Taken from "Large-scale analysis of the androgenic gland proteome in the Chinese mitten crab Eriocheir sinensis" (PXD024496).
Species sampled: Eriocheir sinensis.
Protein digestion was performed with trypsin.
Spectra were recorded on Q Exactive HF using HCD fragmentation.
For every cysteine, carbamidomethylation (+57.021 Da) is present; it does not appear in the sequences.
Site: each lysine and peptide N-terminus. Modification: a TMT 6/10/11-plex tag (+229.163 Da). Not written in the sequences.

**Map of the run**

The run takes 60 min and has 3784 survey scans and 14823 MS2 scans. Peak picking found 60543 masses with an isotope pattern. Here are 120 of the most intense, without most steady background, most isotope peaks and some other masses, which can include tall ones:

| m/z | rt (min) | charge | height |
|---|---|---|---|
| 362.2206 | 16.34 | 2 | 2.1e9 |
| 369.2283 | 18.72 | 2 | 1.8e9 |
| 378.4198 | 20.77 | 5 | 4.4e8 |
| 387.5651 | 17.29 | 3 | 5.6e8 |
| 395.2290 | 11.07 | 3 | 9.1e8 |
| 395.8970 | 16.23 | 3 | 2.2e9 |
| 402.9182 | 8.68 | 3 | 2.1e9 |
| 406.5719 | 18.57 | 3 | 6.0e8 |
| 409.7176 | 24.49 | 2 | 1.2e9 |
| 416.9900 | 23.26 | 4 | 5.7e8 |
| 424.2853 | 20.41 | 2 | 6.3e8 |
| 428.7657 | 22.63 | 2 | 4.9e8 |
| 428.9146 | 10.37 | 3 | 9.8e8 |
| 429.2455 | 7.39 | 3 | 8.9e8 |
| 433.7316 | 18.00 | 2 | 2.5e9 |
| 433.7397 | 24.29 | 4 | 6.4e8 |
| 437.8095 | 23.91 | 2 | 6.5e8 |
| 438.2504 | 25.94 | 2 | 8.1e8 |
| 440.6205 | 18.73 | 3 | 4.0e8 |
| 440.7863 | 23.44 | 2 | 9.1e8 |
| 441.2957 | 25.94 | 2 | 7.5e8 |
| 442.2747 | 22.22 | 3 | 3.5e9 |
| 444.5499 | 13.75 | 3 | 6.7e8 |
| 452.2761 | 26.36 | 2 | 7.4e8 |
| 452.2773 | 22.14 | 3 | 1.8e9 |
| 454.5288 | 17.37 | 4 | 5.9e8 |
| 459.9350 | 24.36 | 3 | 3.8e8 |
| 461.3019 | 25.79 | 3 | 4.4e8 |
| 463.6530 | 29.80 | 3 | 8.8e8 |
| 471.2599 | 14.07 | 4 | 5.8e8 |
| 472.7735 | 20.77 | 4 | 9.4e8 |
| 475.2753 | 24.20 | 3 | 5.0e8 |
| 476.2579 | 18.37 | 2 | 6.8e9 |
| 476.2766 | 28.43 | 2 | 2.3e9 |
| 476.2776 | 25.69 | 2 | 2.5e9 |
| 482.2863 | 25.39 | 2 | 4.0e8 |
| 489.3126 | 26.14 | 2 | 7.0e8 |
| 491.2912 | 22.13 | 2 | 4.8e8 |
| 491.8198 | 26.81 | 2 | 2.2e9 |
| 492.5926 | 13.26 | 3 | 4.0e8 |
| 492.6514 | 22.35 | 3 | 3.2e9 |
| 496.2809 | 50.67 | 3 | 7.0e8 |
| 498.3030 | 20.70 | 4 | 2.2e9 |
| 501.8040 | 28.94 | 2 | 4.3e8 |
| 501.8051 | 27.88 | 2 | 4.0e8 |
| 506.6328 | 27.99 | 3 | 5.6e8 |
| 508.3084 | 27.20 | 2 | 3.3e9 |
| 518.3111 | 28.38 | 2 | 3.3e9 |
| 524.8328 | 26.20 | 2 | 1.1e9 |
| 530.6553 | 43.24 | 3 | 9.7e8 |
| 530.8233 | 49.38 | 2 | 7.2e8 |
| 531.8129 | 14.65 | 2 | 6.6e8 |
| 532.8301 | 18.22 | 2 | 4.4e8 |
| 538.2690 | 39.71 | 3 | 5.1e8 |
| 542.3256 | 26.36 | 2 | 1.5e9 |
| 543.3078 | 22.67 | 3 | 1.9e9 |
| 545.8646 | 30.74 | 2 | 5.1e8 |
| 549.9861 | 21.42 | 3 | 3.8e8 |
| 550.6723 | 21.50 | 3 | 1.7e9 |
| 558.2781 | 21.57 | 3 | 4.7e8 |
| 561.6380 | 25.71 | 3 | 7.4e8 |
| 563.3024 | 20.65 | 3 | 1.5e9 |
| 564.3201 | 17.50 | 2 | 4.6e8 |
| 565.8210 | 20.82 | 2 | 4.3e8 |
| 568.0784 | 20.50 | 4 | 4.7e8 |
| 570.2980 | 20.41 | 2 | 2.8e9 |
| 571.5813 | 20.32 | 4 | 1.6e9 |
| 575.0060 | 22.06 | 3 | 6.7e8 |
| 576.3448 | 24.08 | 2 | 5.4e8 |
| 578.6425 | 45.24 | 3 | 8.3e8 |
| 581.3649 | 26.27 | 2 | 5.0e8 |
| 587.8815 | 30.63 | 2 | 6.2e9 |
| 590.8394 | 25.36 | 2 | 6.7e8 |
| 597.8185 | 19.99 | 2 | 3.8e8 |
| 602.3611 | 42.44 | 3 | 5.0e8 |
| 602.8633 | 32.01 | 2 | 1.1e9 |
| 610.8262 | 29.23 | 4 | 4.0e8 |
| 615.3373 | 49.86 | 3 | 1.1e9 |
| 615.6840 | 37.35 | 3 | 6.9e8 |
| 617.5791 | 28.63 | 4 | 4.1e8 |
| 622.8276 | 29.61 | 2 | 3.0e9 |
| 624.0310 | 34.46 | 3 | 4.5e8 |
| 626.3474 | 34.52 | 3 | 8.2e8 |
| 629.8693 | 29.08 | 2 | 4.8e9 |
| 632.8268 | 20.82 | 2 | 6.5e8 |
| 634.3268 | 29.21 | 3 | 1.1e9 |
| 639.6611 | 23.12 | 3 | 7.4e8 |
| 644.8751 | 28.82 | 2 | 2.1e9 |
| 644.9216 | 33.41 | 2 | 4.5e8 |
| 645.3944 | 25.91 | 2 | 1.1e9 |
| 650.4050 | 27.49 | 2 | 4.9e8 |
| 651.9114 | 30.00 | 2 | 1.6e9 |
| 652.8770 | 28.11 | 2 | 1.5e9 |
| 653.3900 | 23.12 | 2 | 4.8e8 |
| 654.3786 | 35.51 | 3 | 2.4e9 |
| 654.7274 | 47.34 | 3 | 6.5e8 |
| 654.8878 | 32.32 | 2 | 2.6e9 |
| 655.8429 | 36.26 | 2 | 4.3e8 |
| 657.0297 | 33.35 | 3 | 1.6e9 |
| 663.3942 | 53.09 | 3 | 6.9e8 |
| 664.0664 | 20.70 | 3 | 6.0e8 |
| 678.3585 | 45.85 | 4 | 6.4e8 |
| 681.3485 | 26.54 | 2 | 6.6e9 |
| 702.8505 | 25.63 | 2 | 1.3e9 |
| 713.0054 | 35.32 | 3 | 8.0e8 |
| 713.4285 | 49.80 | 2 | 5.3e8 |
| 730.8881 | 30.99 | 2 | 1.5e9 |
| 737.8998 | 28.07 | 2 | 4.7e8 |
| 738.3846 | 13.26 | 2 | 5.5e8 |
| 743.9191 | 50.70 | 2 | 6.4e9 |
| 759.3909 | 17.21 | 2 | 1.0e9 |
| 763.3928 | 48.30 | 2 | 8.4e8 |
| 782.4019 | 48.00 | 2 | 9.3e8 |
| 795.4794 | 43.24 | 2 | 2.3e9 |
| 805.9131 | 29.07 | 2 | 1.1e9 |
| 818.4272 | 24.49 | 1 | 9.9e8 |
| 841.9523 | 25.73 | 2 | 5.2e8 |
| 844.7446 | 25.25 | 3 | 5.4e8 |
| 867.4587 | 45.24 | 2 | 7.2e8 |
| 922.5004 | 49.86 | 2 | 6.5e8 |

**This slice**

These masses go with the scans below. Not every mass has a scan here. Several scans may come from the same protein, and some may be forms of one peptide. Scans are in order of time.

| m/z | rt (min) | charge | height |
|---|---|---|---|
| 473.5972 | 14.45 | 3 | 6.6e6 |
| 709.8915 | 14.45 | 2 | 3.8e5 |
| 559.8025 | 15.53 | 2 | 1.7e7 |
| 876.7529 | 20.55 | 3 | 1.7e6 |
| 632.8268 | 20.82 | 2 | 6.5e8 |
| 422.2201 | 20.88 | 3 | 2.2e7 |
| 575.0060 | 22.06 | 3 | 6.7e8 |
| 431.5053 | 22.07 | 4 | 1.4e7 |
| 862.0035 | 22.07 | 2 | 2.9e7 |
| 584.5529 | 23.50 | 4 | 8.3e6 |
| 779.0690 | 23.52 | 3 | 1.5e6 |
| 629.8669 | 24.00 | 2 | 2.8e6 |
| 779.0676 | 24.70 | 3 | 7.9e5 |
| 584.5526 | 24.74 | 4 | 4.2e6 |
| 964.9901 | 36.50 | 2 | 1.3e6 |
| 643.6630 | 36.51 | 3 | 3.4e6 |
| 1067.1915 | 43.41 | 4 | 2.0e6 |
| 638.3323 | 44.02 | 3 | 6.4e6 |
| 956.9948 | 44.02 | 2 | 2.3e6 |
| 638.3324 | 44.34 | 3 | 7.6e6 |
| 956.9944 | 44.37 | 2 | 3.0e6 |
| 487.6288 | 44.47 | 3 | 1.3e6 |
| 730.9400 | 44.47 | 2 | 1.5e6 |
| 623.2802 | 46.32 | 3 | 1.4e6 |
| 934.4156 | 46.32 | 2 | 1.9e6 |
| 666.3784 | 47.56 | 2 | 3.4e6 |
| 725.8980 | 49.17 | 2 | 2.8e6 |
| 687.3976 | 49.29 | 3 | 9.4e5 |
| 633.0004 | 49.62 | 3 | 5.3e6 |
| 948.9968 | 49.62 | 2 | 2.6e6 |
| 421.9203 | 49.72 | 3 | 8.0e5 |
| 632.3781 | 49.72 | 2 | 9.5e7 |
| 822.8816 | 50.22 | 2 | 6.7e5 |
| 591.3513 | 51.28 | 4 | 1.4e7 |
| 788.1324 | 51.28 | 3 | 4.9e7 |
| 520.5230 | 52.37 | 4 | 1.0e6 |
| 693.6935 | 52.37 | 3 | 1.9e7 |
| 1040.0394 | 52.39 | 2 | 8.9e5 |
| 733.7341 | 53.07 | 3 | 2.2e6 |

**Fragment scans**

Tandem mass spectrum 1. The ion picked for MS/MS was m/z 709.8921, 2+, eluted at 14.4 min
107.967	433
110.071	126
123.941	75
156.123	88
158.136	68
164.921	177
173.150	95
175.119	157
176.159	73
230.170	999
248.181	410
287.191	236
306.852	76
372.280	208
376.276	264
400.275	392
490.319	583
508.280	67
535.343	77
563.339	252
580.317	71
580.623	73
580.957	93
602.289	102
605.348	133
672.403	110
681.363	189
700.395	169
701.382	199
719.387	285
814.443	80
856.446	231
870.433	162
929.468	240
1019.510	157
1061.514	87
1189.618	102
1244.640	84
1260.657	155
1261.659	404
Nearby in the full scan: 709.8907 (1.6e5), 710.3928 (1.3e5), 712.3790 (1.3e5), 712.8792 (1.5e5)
Interpreted peaks: 376.28 (y_1), 490.32 (y_2), 605.35 (y_3), 719.39 (y_4), 856.45 (y_5), 1019.51 (y_6), 287.19 (b_1), 400.28 (b_2), 563.34 (b_3), 700.40 (b_4), 814.44 (b_5), 929.47 (b_6), 372.28 (a_2), 535.34 (a_3), 672.40 (a_4), 701.38 (prec-17^2), 110.07 (imm(H)), 230.17 (whole tag)
Top candidate: GIYHNDNK
Match probability: 99%
Other candidates: none found

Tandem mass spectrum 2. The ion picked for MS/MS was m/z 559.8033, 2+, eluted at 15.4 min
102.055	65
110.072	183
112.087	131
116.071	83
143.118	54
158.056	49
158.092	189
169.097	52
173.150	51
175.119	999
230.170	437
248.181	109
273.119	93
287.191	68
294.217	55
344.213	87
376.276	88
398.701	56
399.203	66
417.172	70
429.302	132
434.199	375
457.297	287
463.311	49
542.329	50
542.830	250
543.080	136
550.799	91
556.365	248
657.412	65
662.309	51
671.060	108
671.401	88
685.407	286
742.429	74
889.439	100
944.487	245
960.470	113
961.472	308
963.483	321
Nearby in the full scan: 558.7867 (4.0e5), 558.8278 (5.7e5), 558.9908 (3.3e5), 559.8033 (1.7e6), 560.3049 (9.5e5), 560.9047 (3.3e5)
Interpreted peaks: 175.12 (y_1), 434.20 (y_4), 662.31 (y_6), 287.19 (b_1), 344.21 (b_2), 457.30 (b_3), 556.37 (b_4), 685.41 (b_5), 742.43 (b_6), 944.49 (b_8), 158.09 (y_1-17), 273.12 (y_2-17), 417.17 (y_4-17), 429.30 (a_3), 657.41 (a_5), 550.80 (prec-18^2), 102.06 (imm(E)), 112.09 (imm(R-17)), 230.17 (whole tag)
Top candidate: GGIVEGSDR
Match probability: 99%
Other candidates: none found

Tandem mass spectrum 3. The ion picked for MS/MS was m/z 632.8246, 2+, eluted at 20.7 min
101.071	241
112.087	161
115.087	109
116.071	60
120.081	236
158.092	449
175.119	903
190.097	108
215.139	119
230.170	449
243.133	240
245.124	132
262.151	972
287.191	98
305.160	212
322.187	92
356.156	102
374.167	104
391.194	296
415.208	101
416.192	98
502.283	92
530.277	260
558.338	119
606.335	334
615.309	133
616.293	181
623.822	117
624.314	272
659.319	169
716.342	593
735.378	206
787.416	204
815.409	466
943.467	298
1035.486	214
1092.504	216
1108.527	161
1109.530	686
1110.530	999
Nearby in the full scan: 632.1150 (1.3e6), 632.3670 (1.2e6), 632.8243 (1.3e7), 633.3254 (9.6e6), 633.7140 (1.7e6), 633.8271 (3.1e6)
Interpreted peaks: 175.12 (y_1), 322.19 (y_2), 606.34 (y_5), 735.38 (y_6), 287.19 (b_1), 530.28 (b_3), 659.32 (b_4), 716.34 (b_5), 815.41 (b_6), 943.47 (b_7), 158.09 (y_1-17), 305.16 (y_2-17), 502.28 (a_3), 787.42 (a_6), 623.82 (prec-18^2), 624.31 (prec-17^2), 101.07 (imm(Q)), 112.09 (imm(R-17)), 120.08 (imm(F)), 230.17 (whole tag)
Top candidate: GNEEGVQFR
Match probability: 99%
Other candidates: none found

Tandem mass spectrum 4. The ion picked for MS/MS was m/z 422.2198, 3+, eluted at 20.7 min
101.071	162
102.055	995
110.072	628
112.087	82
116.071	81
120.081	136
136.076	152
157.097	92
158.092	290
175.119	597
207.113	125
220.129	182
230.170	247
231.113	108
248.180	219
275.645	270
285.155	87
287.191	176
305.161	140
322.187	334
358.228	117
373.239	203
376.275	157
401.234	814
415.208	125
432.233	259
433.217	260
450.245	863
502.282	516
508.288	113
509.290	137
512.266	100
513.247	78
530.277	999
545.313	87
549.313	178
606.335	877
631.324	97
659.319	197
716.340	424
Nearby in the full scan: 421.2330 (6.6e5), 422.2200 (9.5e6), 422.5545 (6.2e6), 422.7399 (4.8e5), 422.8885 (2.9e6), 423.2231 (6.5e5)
Same neutral mass as scan 3, in a different charge state and at about the same time. Shared peaks include that scan's b_1, b_3, b_4, b_5, y_1, y_2 and y_5.
Interpreted peaks: 175.12 (y_1), 322.19 (y_2), 450.25 (y_3), 549.31 (y_4), 606.34 (y_5), 287.19 (b_1), 401.23 (b_2), 530.28 (b_3), 659.32 (b_4), 716.34 (b_5), 158.09 (y_1-17), 305.16 (y_2-17), 432.23 (y_3-18), 433.22 (y_3-17), 512.27 (b_3-18), 513.25 (b_3-17), 373.24 (a_2), 502.28 (a_3), 631.32 (a_4), 157.10 (int(GV)), 285.16 (int(GVQ)), 101.07 (imm(Q)), 102.06 (imm(E)), 112.09 (imm(R-17)), 120.08 (imm(F)), 230.17 (whole tag)
Top candidate: GNEEGVQFR
Match probability: 99%
Other candidates: none found

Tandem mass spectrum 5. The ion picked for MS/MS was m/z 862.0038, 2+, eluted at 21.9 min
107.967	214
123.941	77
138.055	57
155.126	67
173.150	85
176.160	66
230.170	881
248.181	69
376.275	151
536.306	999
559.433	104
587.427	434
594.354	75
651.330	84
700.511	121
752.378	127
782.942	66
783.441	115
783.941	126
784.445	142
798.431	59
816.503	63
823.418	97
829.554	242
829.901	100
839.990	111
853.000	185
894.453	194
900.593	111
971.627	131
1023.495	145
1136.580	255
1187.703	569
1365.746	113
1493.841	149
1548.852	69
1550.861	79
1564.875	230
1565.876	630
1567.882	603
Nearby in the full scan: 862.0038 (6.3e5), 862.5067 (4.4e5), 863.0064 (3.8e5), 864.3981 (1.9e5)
Interpreted peaks: 376.28 (y_1), 536.31 (y_2), 651.33 (y_3), 752.38 (y_4), 823.42 (y_5), 894.45 (y_6), 1023.50 (y_7), 1136.58 (y_8), 587.43 (b_1), 700.51 (b_2), 829.55 (b_3), 900.59 (b_4), 971.63 (b_5), 1187.70 (b_7), 594.35 (b_7^2), 559.43 (a_1), 853.00 (prec-18^2), 230.17 (whole tag)
Top candidate: KLEAATDCK
Match probability: 99%
Other candidates: none found

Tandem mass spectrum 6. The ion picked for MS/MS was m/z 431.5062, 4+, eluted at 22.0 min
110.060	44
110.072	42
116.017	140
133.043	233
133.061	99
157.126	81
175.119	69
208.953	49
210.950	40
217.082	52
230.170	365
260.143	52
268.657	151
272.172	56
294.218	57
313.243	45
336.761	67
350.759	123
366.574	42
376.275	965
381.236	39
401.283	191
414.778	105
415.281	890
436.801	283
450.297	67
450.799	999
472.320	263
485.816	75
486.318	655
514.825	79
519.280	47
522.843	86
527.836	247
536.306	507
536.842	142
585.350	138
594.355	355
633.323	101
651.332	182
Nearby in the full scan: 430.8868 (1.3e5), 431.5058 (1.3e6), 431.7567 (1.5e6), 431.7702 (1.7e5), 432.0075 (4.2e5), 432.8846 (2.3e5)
The same neutral mass as scan 5, in a different charge state and at about the same time. Recurring here: that scan's b_7^2, y_1, y_2 and y_3.
Interpreted peaks: 376.28 (y_1), 536.31 (y_2), 268.66 (y_2^2), 651.33 (y_3), 294.22 (b_1^2), 350.76 (b_2^2), 415.28 (b_3^2), 450.80 (b_4^2), 486.32 (b_5^2), 536.84 (b_6^2), 594.36 (b_7^2), 519.28 (y_2-17), 260.14 (y_2-17^2), 633.32 (y_3-18), 527.84 (b_6-18^2), 585.35 (b_7-18^2), 217.08 (int(TD)), 133.04 (imm(C(cam))), 230.17 (whole tag)
Top candidate: KLEAATDCK
Match probability: 99%
Other candidates: none found

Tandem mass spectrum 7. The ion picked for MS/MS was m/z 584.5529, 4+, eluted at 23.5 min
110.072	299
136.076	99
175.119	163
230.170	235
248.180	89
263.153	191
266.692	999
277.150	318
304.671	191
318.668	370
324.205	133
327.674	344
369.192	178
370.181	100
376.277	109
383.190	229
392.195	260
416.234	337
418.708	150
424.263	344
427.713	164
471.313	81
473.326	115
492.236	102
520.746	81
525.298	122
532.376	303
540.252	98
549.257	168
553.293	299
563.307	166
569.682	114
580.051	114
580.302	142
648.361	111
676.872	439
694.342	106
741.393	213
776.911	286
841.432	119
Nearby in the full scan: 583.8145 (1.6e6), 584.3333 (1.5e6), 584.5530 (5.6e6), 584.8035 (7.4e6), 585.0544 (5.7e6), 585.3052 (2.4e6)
Interpreted peaks: 175.12 (y_1), 532.38 (y_2), 266.69 (y_2^2), 324.21 (y_3^2), 424.26 (y_5^2), 563.31 (y_7^2), 648.36 (y_9^2), 676.87 (y_10^2), 741.39 (y_11^2), 776.91 (y_12^2), 841.43 (y_13^2), 416.23 (b_2), 553.29 (b_3), 277.15 (b_3^2), 327.67 (b_4^2), 392.20 (b_5^2), 427.71 (b_6^2), 492.24 (b_7^2), 520.75 (b_8^2), 549.26 (b_9^2), 318.67 (b_4-18^2), 383.19 (b_5-18^2), 418.71 (b_6-18^2), 540.25 (b_9-18^2), 525.30 (a_3), 580.05 (prec-18^4), 580.30 (prec-17^4), 110.07 (imm(H)), 136.08 (imm(Y)), 230.17 (whole tag)
Top candidate: GEHTEAEGGIYDISN[Deamidated]KR
Match probability: 99%
Other candidates: none found

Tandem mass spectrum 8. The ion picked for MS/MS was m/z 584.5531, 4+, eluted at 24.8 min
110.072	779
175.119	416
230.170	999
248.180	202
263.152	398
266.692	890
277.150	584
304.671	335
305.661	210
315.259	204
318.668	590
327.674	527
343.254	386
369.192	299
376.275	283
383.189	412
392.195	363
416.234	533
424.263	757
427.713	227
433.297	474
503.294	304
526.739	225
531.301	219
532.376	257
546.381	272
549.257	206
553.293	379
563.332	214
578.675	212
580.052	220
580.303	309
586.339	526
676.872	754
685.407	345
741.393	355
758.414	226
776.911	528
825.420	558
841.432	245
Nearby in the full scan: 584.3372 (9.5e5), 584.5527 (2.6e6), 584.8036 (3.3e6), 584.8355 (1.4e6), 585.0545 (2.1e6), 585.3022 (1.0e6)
The same precursor as scan 7. Recurring here: that scan's y_1, y_2, y_2^2, y_5^2, y_10^2, y_11^2, y_12^2 and y_13^2.
Interpreted peaks: 175.12 (y_1), 532.38 (y_2), 266.69 (y_2^2), 424.26 (y_5^2), 676.87 (y_10^2), 741.39 (y_11^2), 776.91 (y_12^2), 841.43 (y_13^2), 416.23 (b_2), 553.29 (b_3), 277.15 (b_3^2), 327.67 (b_4^2), 392.20 (b_5^2), 427.71 (b_6^2), 549.26 (b_9^2), 318.67 (b_4-18^2), 383.19 (b_5-18^2), 580.05 (prec-18^4), 110.07 (imm(H)), 230.17 (whole tag), 580.30 (prec-18^4 13C)
Top candidate: GEHTEAEGGIYDISN[Deamidated]KR
Match probability: 99%
Other candidates: none found

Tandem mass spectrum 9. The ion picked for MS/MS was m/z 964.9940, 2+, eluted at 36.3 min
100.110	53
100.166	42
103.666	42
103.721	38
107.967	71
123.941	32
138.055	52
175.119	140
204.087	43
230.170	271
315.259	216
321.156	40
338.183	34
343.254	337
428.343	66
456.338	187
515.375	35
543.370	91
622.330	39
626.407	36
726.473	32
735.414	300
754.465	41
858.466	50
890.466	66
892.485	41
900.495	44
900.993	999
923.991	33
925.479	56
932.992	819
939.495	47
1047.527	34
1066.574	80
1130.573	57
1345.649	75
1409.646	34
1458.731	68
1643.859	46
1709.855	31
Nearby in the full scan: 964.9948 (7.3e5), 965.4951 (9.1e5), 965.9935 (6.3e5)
Interpreted peaks: 175.12 (y_1), 338.18 (y_2), 622.33 (y_5), 735.41 (y_6), 343.25 (b_1), 456.34 (b_2), 543.37 (b_3), 321.16 (y_2-17), 1047.53 (y_10-64), 1409.65 (y_13-64), 626.41 (b_4-64), 754.47 (b_5-64), 1130.57 (b_9-64), 315.26 (a_1), 428.34 (a_2), 515.38 (a_3), 932.99 (prec-64^2), 230.17 (whole tag)
Top candidate: IISM[Oxidation]QM[Oxidation]GGDLGQVYR
Match probability: 99%
Other candidates: none found

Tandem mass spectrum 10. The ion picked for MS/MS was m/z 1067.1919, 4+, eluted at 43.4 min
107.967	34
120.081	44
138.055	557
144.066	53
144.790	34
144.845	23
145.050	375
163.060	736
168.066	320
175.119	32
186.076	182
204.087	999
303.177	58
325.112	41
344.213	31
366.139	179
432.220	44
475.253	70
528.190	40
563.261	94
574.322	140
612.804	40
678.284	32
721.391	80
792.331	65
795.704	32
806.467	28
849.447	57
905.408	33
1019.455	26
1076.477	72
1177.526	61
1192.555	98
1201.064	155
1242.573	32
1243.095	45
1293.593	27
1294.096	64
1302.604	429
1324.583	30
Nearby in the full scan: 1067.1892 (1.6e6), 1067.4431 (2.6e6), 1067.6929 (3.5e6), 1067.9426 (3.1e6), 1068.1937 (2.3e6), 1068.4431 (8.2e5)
Interpreted peaks: -
Top candidate: unassigned

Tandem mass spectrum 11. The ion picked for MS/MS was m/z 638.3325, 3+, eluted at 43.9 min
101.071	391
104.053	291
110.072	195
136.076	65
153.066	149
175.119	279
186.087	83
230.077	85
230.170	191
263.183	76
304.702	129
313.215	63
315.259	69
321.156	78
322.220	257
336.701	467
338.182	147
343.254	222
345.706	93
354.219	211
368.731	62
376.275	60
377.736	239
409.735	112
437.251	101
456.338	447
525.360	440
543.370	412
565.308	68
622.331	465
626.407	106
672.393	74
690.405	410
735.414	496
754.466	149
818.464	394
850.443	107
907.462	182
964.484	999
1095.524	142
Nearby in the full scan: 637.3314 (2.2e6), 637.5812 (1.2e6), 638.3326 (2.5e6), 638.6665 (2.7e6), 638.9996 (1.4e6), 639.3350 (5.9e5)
Compared with scan 9, this peptide measures about 16.00 Da lighter. Recurring here: that scan's b_1, b_2, b_3, y_1, y_2, y_5 and y_6.
Interpreted peaks: 175.12 (y_1), 338.18 (y_2), 437.25 (y_3), 565.31 (y_4), 622.33 (y_5), 735.41 (y_6), 850.44 (y_7), 907.46 (y_8), 964.48 (y_9), 1095.52 (y_10), 343.25 (b_1), 456.34 (b_2), 543.37 (b_3), 690.41 (b_4), 818.46 (b_5), 321.16 (y_2-17), 525.36 (b_3-18), 626.41 (b_4-64), 672.39 (b_4-18), 754.47 (b_5-64), 315.26 (a_1), 186.09 (int(GQ)), 230.08 (int(GGD)), 101.07 (imm(Q)), 104.05 (imm(M)), 136.08 (imm(Y)), 230.17 (whole tag)
Top candidate: IISM[Oxidation]QMGGDLGQVYR
Match probability: 99%
Other candidates: none found

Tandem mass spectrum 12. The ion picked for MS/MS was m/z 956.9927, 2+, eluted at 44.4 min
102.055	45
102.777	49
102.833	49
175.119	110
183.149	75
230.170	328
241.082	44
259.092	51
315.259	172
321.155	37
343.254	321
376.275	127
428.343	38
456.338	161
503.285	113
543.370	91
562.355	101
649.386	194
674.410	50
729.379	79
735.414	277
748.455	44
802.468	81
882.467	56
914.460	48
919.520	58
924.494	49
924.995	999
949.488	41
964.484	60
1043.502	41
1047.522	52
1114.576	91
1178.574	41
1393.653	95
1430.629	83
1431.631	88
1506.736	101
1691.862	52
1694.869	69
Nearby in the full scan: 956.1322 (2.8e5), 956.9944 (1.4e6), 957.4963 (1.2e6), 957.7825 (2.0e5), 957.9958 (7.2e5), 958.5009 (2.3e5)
The same neutral mass as scan 11, at another charge and at about the same time. A modification may sit on another residue here, which would move the fragments between the two sites. The peaks in common include that scan's b_1, b_2, b_3, y_1, y_6 and y_9.
Interpreted peaks: 175.12 (y_1), 735.41 (y_6), 964.48 (y_9), 343.25 (b_1), 456.34 (b_2), 543.37 (b_3), 674.41 (b_4), 802.47 (b_5), 1178.57 (b_9), 321.16 (y_2-17), 1047.52 (y_10-64), 1393.65 (y_13-64), 1506.74 (y_14-64), 1114.58 (b_9-64), 315.26 (a_1), 428.34 (a_2), 925.00 (prec-64^2), 230.17 (whole tag)
Top candidate: IISMQM[Oxidation]GGDLGQVYR
Match probability: 99%
Other candidates: none found

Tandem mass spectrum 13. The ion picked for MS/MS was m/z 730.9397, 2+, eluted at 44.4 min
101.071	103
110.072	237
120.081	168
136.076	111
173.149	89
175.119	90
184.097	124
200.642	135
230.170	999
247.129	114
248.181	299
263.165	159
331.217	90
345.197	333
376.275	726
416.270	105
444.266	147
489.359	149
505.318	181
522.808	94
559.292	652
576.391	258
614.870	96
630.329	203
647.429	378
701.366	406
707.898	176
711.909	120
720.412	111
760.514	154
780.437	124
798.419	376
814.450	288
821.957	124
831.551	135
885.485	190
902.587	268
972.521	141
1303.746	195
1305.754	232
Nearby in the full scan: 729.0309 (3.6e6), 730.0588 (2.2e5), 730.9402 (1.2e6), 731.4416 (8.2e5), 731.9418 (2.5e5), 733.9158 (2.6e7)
Interpreted peaks: 376.28 (y_1), 489.36 (y_2), 576.39 (y_3), 647.43 (y_4), 760.51 (y_5), 831.55 (y_6), 902.59 (y_7), 345.20 (b_1), 444.27 (b_2), 559.29 (b_3), 630.33 (b_4), 701.37 (b_5), 814.45 (b_6), 885.49 (b_7), 972.52 (b_8), 416.27 (a_2), 230.17 (whole tag)
Top candidate: DVN[Deamidated]AAIASIK
Match probability: 99%
Other candidates: none found

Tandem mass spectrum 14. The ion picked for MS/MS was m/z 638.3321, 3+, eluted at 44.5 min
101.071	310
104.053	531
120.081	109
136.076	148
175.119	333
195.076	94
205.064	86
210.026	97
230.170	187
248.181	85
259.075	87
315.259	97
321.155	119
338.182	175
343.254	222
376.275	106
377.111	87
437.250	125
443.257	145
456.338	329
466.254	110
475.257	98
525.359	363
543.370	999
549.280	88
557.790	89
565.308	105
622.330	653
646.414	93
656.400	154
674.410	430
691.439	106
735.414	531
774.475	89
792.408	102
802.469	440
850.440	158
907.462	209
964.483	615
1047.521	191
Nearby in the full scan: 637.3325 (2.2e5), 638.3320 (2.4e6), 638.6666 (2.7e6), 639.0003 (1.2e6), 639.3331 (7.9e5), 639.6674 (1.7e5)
The same precursor as scan 11. A modification may sit on another residue here, which would move the fragments between the two sites. Recurring here: scan 11's y_2, y_3, y_4, y_5, y_6, y_7, y_8 and y_9.
Interpreted peaks: 175.12 (y_1), 338.18 (y_2), 437.25 (y_3), 565.31 (y_4), 622.33 (y_5), 735.41 (y_6), 850.44 (y_7), 907.46 (y_8), 964.48 (y_9), 343.25 (b_1), 456.34 (b_2), 543.37 (b_3), 674.41 (b_4), 802.47 (b_5), 321.16 (y_2-17), 1047.52 (y_10-64), 525.36 (b_3-18), 656.40 (b_4-18), 315.26 (a_1), 646.41 (a_4), 774.48 (a_5), 205.06 (int(M[Oxidation]G)), 377.11 (int(M[Oxidation]GGD)), 101.07 (imm(Q)), 104.05 (imm(M)), 136.08 (imm(Y)), 230.17 (whole tag)
Top candidate: IISMQM[Oxidation]GGDLGQVYR
Match probability: 99%
Other candidates: none found

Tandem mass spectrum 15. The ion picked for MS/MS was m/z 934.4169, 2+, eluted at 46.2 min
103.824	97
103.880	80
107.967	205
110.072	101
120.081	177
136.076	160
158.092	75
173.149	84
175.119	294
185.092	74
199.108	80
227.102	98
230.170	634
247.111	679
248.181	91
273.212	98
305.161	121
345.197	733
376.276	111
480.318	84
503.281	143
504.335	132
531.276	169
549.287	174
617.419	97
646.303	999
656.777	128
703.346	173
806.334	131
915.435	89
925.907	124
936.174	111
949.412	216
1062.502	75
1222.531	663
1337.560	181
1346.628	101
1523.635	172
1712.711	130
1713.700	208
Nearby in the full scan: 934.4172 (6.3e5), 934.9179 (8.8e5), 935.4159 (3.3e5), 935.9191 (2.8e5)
Interpreted peaks: 175.12 (y_1), 915.44 (y_8), 1062.50 (y_9), 1222.53 (y_10), 1337.56 (y_11), 1523.64 (y_12), 345.20 (b_1), 531.28 (b_2), 646.30 (b_3), 806.33 (b_4), 158.09 (y_1-17), 305.16 (y_2-17), 503.28 (a_2), 925.91 (prec-17^2), 120.08 (imm(F)), 136.08 (imm(Y)), 230.17 (whole tag)
Top candidate: DWN[Deamidated]CFSSNAAYFR
Match probability: 99%
Other candidates: none found

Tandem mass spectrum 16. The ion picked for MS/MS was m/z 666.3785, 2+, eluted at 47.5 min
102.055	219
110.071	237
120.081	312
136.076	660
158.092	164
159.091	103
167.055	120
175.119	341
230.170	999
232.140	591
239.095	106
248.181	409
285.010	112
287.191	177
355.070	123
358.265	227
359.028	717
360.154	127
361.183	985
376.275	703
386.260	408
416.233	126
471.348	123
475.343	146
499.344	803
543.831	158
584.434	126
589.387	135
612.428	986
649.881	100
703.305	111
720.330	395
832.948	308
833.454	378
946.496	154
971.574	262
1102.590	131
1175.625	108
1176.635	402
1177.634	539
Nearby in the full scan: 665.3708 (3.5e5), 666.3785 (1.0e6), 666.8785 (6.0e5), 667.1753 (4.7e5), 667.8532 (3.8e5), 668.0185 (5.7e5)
Interpreted peaks: 175.12 (y_1), 232.14 (y_2), 361.18 (y_3), 720.33 (y_6), 946.50 (y_8), 287.19 (b_1), 386.26 (b_2), 499.34 (b_3), 612.43 (b_4), 971.57 (b_7), 158.09 (y_1-17), 703.31 (y_6-17), 358.27 (a_2), 471.35 (a_3), 584.43 (a_4), 360.15 (int(PFD)), 102.06 (imm(E)), 120.08 (imm(F)), 230.17 (whole tag)
Top candidate: GVLIPFDEGR
Match probability: 99%
Other candidates: none found

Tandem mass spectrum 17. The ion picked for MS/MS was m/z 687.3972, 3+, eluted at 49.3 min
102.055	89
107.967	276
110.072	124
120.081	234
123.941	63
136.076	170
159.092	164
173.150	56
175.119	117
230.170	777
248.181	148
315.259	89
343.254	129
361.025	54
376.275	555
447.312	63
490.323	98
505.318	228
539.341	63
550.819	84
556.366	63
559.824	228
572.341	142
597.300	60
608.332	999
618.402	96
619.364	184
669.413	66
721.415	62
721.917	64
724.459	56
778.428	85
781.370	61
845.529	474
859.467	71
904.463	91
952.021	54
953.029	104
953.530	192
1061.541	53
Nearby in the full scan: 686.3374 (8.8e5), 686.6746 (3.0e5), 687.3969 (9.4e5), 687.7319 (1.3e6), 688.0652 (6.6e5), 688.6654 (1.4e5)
Interpreted peaks: 376.28 (y_1), 505.32 (y_2), 618.40 (y_3), 845.53 (y_5), 721.42 (y_10^2), 859.47 (y_12^2), 343.25 (b_1), 490.32 (b_2), 619.36 (b_3), 550.82 (b_7^2), 608.33 (b_8^2), 315.26 (a_1), 597.30 (int(PIRDN[Deamidated])), 102.06 (imm(E)), 120.08 (imm(F)), 230.17 (whole tag), 721.92 (y_10^2 13C)
Top candidate: IFEPIRDN[Deamidated]NLLEK
Match probability: 98%
Other candidates: none found

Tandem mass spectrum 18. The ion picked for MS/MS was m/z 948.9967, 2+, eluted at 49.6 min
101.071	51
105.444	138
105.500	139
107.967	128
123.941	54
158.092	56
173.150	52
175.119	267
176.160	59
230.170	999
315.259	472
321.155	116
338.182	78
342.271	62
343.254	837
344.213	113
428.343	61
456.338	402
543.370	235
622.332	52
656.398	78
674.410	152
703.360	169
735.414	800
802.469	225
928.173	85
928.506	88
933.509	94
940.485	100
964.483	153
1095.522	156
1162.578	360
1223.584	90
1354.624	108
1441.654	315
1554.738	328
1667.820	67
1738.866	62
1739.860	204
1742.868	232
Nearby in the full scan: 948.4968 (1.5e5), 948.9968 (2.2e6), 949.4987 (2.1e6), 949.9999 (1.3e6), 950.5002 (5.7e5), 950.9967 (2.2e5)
Against scan 12, this peptide measures about 15.99 Da lighter. Shared peaks include that scan's b_1, b_2, b_3, b_4, b_5, y_1, y_6 and y_9. Moved by the same mass: that scan's b_9 to 1162.58.
Interpreted peaks: 175.12 (y_1), 338.18 (y_2), 622.33 (y_5), 735.41 (y_6), 964.48 (y_9), 1095.52 (y_10), 1223.58 (y_11), 1354.62 (y_12), 1441.65 (y_13), 1554.74 (y_14), 343.25 (b_1), 456.34 (b_2), 543.37 (b_3), 674.41 (b_4), 802.47 (b_5), 933.51 (b_6), 1162.58 (b_9), 158.09 (y_1-17), 321.16 (y_2-17), 656.40 (b_4-18), 315.26 (a_1), 428.34 (a_2), 940.49 (prec-17^2), 101.07 (imm(Q)), 230.17 (whole tag)
Top candidate: IISMQMGGDLGQVYR
Match probability: 99%
Other candidates: none found

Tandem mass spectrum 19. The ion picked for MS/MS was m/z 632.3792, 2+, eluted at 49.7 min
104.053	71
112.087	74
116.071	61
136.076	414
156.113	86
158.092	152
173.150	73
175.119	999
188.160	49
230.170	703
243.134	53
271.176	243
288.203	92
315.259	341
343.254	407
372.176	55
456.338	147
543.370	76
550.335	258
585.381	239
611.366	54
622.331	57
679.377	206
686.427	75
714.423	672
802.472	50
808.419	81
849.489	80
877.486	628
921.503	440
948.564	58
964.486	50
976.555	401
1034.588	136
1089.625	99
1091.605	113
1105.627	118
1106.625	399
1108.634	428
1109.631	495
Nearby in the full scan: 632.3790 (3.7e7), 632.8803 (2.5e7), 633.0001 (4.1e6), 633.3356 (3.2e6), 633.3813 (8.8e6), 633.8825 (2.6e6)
Interpreted peaks: 175.12 (y_1), 288.20 (y_2), 550.34 (y_4), 679.38 (y_5), 808.42 (y_6), 921.50 (y_7), 343.25 (b_1), 456.34 (b_2), 585.38 (b_3), 714.42 (b_4), 877.49 (b_5), 976.56 (b_6), 158.09 (y_1-17), 271.18 (y_2-17), 315.26 (a_1), 686.43 (a_4), 849.49 (a_5), 948.56 (a_6), 243.13 (int(LE)), 372.18 (int(LEE)), 112.09 (imm(R-17)), 136.08 (imm(Y)), 230.17 (whole tag)
Top candidate: ILEEYVLR
Match probability: 99%
Other candidates: none found

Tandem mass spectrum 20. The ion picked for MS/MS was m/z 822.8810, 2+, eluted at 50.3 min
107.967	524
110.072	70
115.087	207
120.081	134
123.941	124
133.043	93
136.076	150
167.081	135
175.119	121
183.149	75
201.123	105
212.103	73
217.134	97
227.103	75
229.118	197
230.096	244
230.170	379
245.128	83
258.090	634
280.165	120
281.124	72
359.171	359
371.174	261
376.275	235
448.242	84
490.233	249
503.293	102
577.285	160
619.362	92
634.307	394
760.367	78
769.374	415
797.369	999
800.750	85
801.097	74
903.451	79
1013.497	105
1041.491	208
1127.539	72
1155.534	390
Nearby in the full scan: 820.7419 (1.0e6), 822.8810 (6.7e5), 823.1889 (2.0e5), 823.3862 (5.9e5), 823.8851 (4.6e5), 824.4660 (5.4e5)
Interpreted peaks: 490.23 (y_4), 448.24 (b_2), 577.29 (b_3), 634.31 (b_4), 797.37 (b_5), 1041.49 (b_7), 1155.53 (b_8), 769.37 (a_5), 1013.50 (a_7), 1127.54 (a_8), 359.17 (int(PFN)), 371.17 (int(PCL)), 120.08 (imm(F)), 133.04 (imm(C(cam))), 136.08 (imm(Y)), 230.17 (whole tag)
Top candidate: SMEGYPFNPCLT
Match probability: 99%
Other candidates: none found

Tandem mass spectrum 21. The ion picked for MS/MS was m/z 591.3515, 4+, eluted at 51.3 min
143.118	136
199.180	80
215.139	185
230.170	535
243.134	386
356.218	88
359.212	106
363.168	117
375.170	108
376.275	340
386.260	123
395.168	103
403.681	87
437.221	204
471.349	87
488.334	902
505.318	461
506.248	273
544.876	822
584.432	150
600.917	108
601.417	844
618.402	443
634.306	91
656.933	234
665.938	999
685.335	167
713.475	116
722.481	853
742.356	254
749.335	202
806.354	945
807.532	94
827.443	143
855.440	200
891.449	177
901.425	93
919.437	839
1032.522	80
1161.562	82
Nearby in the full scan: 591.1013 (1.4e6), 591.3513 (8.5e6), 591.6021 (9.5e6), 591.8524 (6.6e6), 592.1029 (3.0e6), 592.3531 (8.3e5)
Interpreted peaks: 376.28 (y_1), 505.32 (y_2), 618.40 (y_3), 488.33 (y_4^2), 544.88 (y_5^2), 601.42 (y_6^2), 665.94 (y_7^2), 722.48 (y_8^2), 807.53 (y_10^2), 359.21 (b_1), 506.25 (b_2), 634.31 (b_3), 749.34 (b_4), 806.35 (b_5), 919.44 (b_6), 1032.52 (b_7), 1161.56 (b_8), 656.93 (y_7-18^2), 713.48 (y_8-18^2), 685.34 (b_4-64), 742.36 (b_5-64), 855.44 (b_6-64), 901.43 (b_6-18), 891.45 (a_6), 215.14 (int(LE-28)), 243.13 (int(LE)), 356.22 (int(ILE)), 471.35 (int(IK)), 584.43 (int(LIK)), 230.17 (whole tag)
Top candidate: EM[Oxidation]QDGILELIKIEK
Match probability: 99%
Other candidates: none found

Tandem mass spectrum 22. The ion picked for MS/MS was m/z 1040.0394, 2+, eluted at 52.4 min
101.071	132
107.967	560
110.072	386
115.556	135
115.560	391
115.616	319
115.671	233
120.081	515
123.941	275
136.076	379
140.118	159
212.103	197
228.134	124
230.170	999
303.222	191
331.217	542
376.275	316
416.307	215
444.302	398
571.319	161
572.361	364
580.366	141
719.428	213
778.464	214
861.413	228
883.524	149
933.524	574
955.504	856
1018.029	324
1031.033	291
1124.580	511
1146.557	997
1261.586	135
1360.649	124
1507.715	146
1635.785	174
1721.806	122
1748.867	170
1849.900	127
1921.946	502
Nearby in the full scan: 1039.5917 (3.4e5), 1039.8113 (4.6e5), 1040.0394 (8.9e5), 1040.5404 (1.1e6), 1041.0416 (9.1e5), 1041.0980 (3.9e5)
Interpreted peaks: 376.28 (y_1), 580.37 (y_3), 778.46 (y_5), 1124.58 (y_7), 1261.59 (y_8), 1360.65 (y_9), 1507.72 (y_10), 1635.79 (y_11), 1748.87 (y_12), 331.22 (b_1), 444.30 (b_2), 572.36 (b_3), 719.43 (b_4), 955.50 (b_6), 303.22 (a_1), 416.31 (a_2), 1031.03 (prec-18^2), 101.07 (imm(Q)), 120.08 (imm(F)), 230.17 (whole tag)
Top candidate: TIQFVDWCPTGFK + a sodium ion in place of a proton (+21.982 Da) (site open)
Match probability: 90%
Other candidates: none found

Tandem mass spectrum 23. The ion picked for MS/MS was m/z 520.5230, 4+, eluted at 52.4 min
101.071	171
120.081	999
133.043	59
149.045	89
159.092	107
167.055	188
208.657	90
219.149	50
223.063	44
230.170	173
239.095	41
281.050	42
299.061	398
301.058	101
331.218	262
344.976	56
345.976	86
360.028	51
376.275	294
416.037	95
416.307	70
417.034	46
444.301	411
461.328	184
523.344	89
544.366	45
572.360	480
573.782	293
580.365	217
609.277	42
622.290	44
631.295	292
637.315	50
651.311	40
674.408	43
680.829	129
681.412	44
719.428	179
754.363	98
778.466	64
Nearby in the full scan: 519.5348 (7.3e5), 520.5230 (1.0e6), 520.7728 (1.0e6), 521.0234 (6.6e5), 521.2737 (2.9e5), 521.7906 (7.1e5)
Same neutral mass as scan 22, in a different charge state and at about the same time. Recurring here: that scan's b_1, b_2, b_3, b_4, y_1, y_3 and y_5.
Interpreted peaks: 376.28 (y_1), 523.34 (y_2), 580.37 (y_3), 681.41 (y_4), 778.47 (y_5), 631.30 (y_8^2), 680.83 (y_9^2), 754.36 (y_10^2), 331.22 (b_1), 444.30 (b_2), 572.36 (b_3), 719.43 (b_4), 622.29 (y_8-18^2), 416.31 (a_2), 544.37 (a_3), 101.07 (imm(Q)), 120.08 (imm(F)), 133.04 (imm(C(cam))), 159.09 (imm(W)), 230.17 (whole tag)
Top candidate: TIQFVDWCPTGFK + a sodium ion in place of a proton (+21.982 Da) (site open)
Match probability: 90%
Other candidates: none found

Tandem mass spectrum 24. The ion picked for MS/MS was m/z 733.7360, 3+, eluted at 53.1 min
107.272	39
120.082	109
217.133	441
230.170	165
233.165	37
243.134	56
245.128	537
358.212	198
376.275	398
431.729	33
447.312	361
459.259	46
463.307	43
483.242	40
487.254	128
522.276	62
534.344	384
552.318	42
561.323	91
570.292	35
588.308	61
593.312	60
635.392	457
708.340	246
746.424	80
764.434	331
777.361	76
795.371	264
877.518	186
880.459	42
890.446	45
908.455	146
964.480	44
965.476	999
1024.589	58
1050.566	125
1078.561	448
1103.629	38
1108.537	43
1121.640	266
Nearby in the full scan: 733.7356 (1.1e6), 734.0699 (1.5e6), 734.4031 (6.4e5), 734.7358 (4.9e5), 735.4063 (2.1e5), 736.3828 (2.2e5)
Interpreted peaks: 376.28 (y_1), 447.31 (y_2), 534.34 (y_3), 635.39 (y_4), 764.43 (y_5), 877.52 (y_6), 1024.59 (y_7), 1121.64 (y_8), 561.32 (y_8^2), 522.28 (b_2), 593.31 (b_3), 708.34 (b_4), 795.37 (b_5), 908.46 (b_6), 965.48 (b_7), 1078.56 (b_8), 1103.63 (y_8-18), 552.32 (y_8-18^2), 777.36 (b_5-18), 890.45 (b_6-18), 880.46 (a_6), 1050.57 (a_8), 217.13 (int(PF-28)), 243.13 (int(LE)), 245.13 (int(PF)), 358.21 (int(IPF)), 487.25 (int(PFLE)), 120.08 (imm(F)), 230.17 (whole tag)
Top candidate: EYADSLGIPFLETSAK
Match probability: 99%
Other candidates: none found

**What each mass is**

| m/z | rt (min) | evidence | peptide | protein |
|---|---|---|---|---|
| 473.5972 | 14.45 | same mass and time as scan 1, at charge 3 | GIYHNDNK | Arginine kinase (Q9NH48) |
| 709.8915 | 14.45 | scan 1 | GIYHNDNK | Arginine kinase (Q9NH48) |
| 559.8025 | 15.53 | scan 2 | GGIVEGSDR | TEP1-F (D7NQT0) |
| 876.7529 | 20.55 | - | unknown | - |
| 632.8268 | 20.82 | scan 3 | GNEEGVQFR | Cryptocyanin (A0A0A6ZD98) |
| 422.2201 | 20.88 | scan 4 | GNEEGVQFR | Cryptocyanin (A0A0A6ZD98) |
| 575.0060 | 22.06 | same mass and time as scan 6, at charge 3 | KLEAATDCK | Arginine kinase (Q9NH48) |
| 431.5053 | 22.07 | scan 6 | KLEAATDCK | Arginine kinase (Q9NH48) |
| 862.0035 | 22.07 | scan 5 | KLEAATDCK | Arginine kinase (Q9NH48) |
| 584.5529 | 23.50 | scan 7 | GEHTEAEGGIYDISN[Deamidated]KR | Arginine kinase (Q9NH48) |
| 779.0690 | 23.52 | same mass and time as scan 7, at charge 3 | GEHTEAEGGIYDISN[Deamidated]KR | Arginine kinase (Q9NH48) |
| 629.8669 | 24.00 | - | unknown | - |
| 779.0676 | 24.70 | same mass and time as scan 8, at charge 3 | GEHTEAEGGIYDISN[Deamidated]KR | Arginine kinase (Q9NH48) |
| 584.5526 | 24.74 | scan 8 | GEHTEAEGGIYDISN[Deamidated]KR | Arginine kinase (Q9NH48) |
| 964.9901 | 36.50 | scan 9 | IISM[Oxidation]QM[Oxidation]GGDLGQVYR | Arginine kinase (Q9NH48) |
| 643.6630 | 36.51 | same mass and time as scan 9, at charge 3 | IISM[Oxidation]QM[Oxidation]GGDLGQVYR | Arginine kinase (Q9NH48) |
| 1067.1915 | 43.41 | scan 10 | unknown | - |
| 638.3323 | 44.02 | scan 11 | IISM[Oxidation]QMGGDLGQVYR | Arginine kinase (Q9NH48) |
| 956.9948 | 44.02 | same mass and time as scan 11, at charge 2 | IISM[Oxidation]QMGGDLGQVYR | Arginine kinase (Q9NH48) |
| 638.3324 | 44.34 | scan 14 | IISMQM[Oxidation]GGDLGQVYR | Arginine kinase (Q9NH48) |
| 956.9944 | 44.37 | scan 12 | IISMQM[Oxidation]GGDLGQVYR | Arginine kinase (Q9NH48) |
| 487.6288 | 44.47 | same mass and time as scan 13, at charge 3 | DVN[Deamidated]AAIASIK | Tubulin alpha chain (F5ANI9) |
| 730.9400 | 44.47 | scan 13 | DVN[Deamidated]AAIASIK | Tubulin alpha chain (F5ANI9) |
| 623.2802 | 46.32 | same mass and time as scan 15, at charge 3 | DWN[Deamidated]CFSSNAAYFR | Cryptocyanin (A0A0A6ZD98) |
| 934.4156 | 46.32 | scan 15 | DWN[Deamidated]CFSSNAAYFR | Cryptocyanin (A0A0A6ZD98) |
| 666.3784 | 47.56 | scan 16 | GVLIPFDEGR | Cryptocyanin (A0A0A6ZD98) |
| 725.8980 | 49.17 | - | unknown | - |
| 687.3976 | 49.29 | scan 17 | IFEPIRDN[Deamidated]NLLEK | Cryptocyanin (A0A0A6ZD98) |
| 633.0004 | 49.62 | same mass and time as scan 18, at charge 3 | IISMQMGGDLGQVYR | Arginine kinase (Q9NH48) |
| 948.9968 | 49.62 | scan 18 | IISMQMGGDLGQVYR | Arginine kinase (Q9NH48) |
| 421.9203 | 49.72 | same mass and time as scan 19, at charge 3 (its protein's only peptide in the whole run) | ILEEYVLR | protein-glutamine gamma-glutamyltransferase (J9PCH1) (rests on one peptide) |
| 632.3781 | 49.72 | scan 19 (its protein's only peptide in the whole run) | ILEEYVLR | protein-glutamine gamma-glutamyltransferase (J9PCH1) (rests on one peptide) |
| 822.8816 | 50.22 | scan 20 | SMEGYPFNPCLT | Arginine kinase (Q9NH48) |
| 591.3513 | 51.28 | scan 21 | EM[Oxidation]QDGILELIKIEK | Arginine kinase (Q9NH48) |
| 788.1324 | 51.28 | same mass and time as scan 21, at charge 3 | EM[Oxidation]QDGILELIKIEK | Arginine kinase (Q9NH48) |
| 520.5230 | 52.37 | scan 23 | TIQFVDWCPTGFK + a sodium ion in place of a proton (+21.982 Da) (site open) | a variant or close relative of Tubulin alpha chain (F5ANI9) |
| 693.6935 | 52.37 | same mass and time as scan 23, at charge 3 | TIQFVDWCPTGFK + a sodium ion in place of a proton (+21.982 Da) (site open) | a variant or close relative of Tubulin alpha chain (F5ANI9) |
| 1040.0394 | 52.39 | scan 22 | TIQFVDWCPTGFK with a sodium ion in place of a proton (+21.982 Da); the site is not settled | a variant or close relative of Tubulin alpha chain (F5ANI9) |
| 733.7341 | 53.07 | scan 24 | EYADSLGIPFLETSAK | Rab-1 (L7RUN6) |

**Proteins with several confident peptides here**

- Scans 1, 5, 6, 7, 8, 9, 11, 12, 14, 18, 20 and 21: 6 peptides of Arginine kinase (Q9NH48, Eriocheir sinensis). These scans cover residues 16-24, 130-141, 209-216, 230-244, 313-329 and 341-354 of its 357 residues.
- Scans 3, 4, 15, 16 and 17: 4 peptides of Cryptocyanin (A0A0A6ZD98, Eriocheir sinensis). These scans cover residues 45-57, 119-131, 516-525 and 593-601 of its 678 residues.
- Scans 13, 22 and 23: 2 peptides of Tubulin alpha chain (F5ANI9, Eriocheir sinensis) or of its close relatives.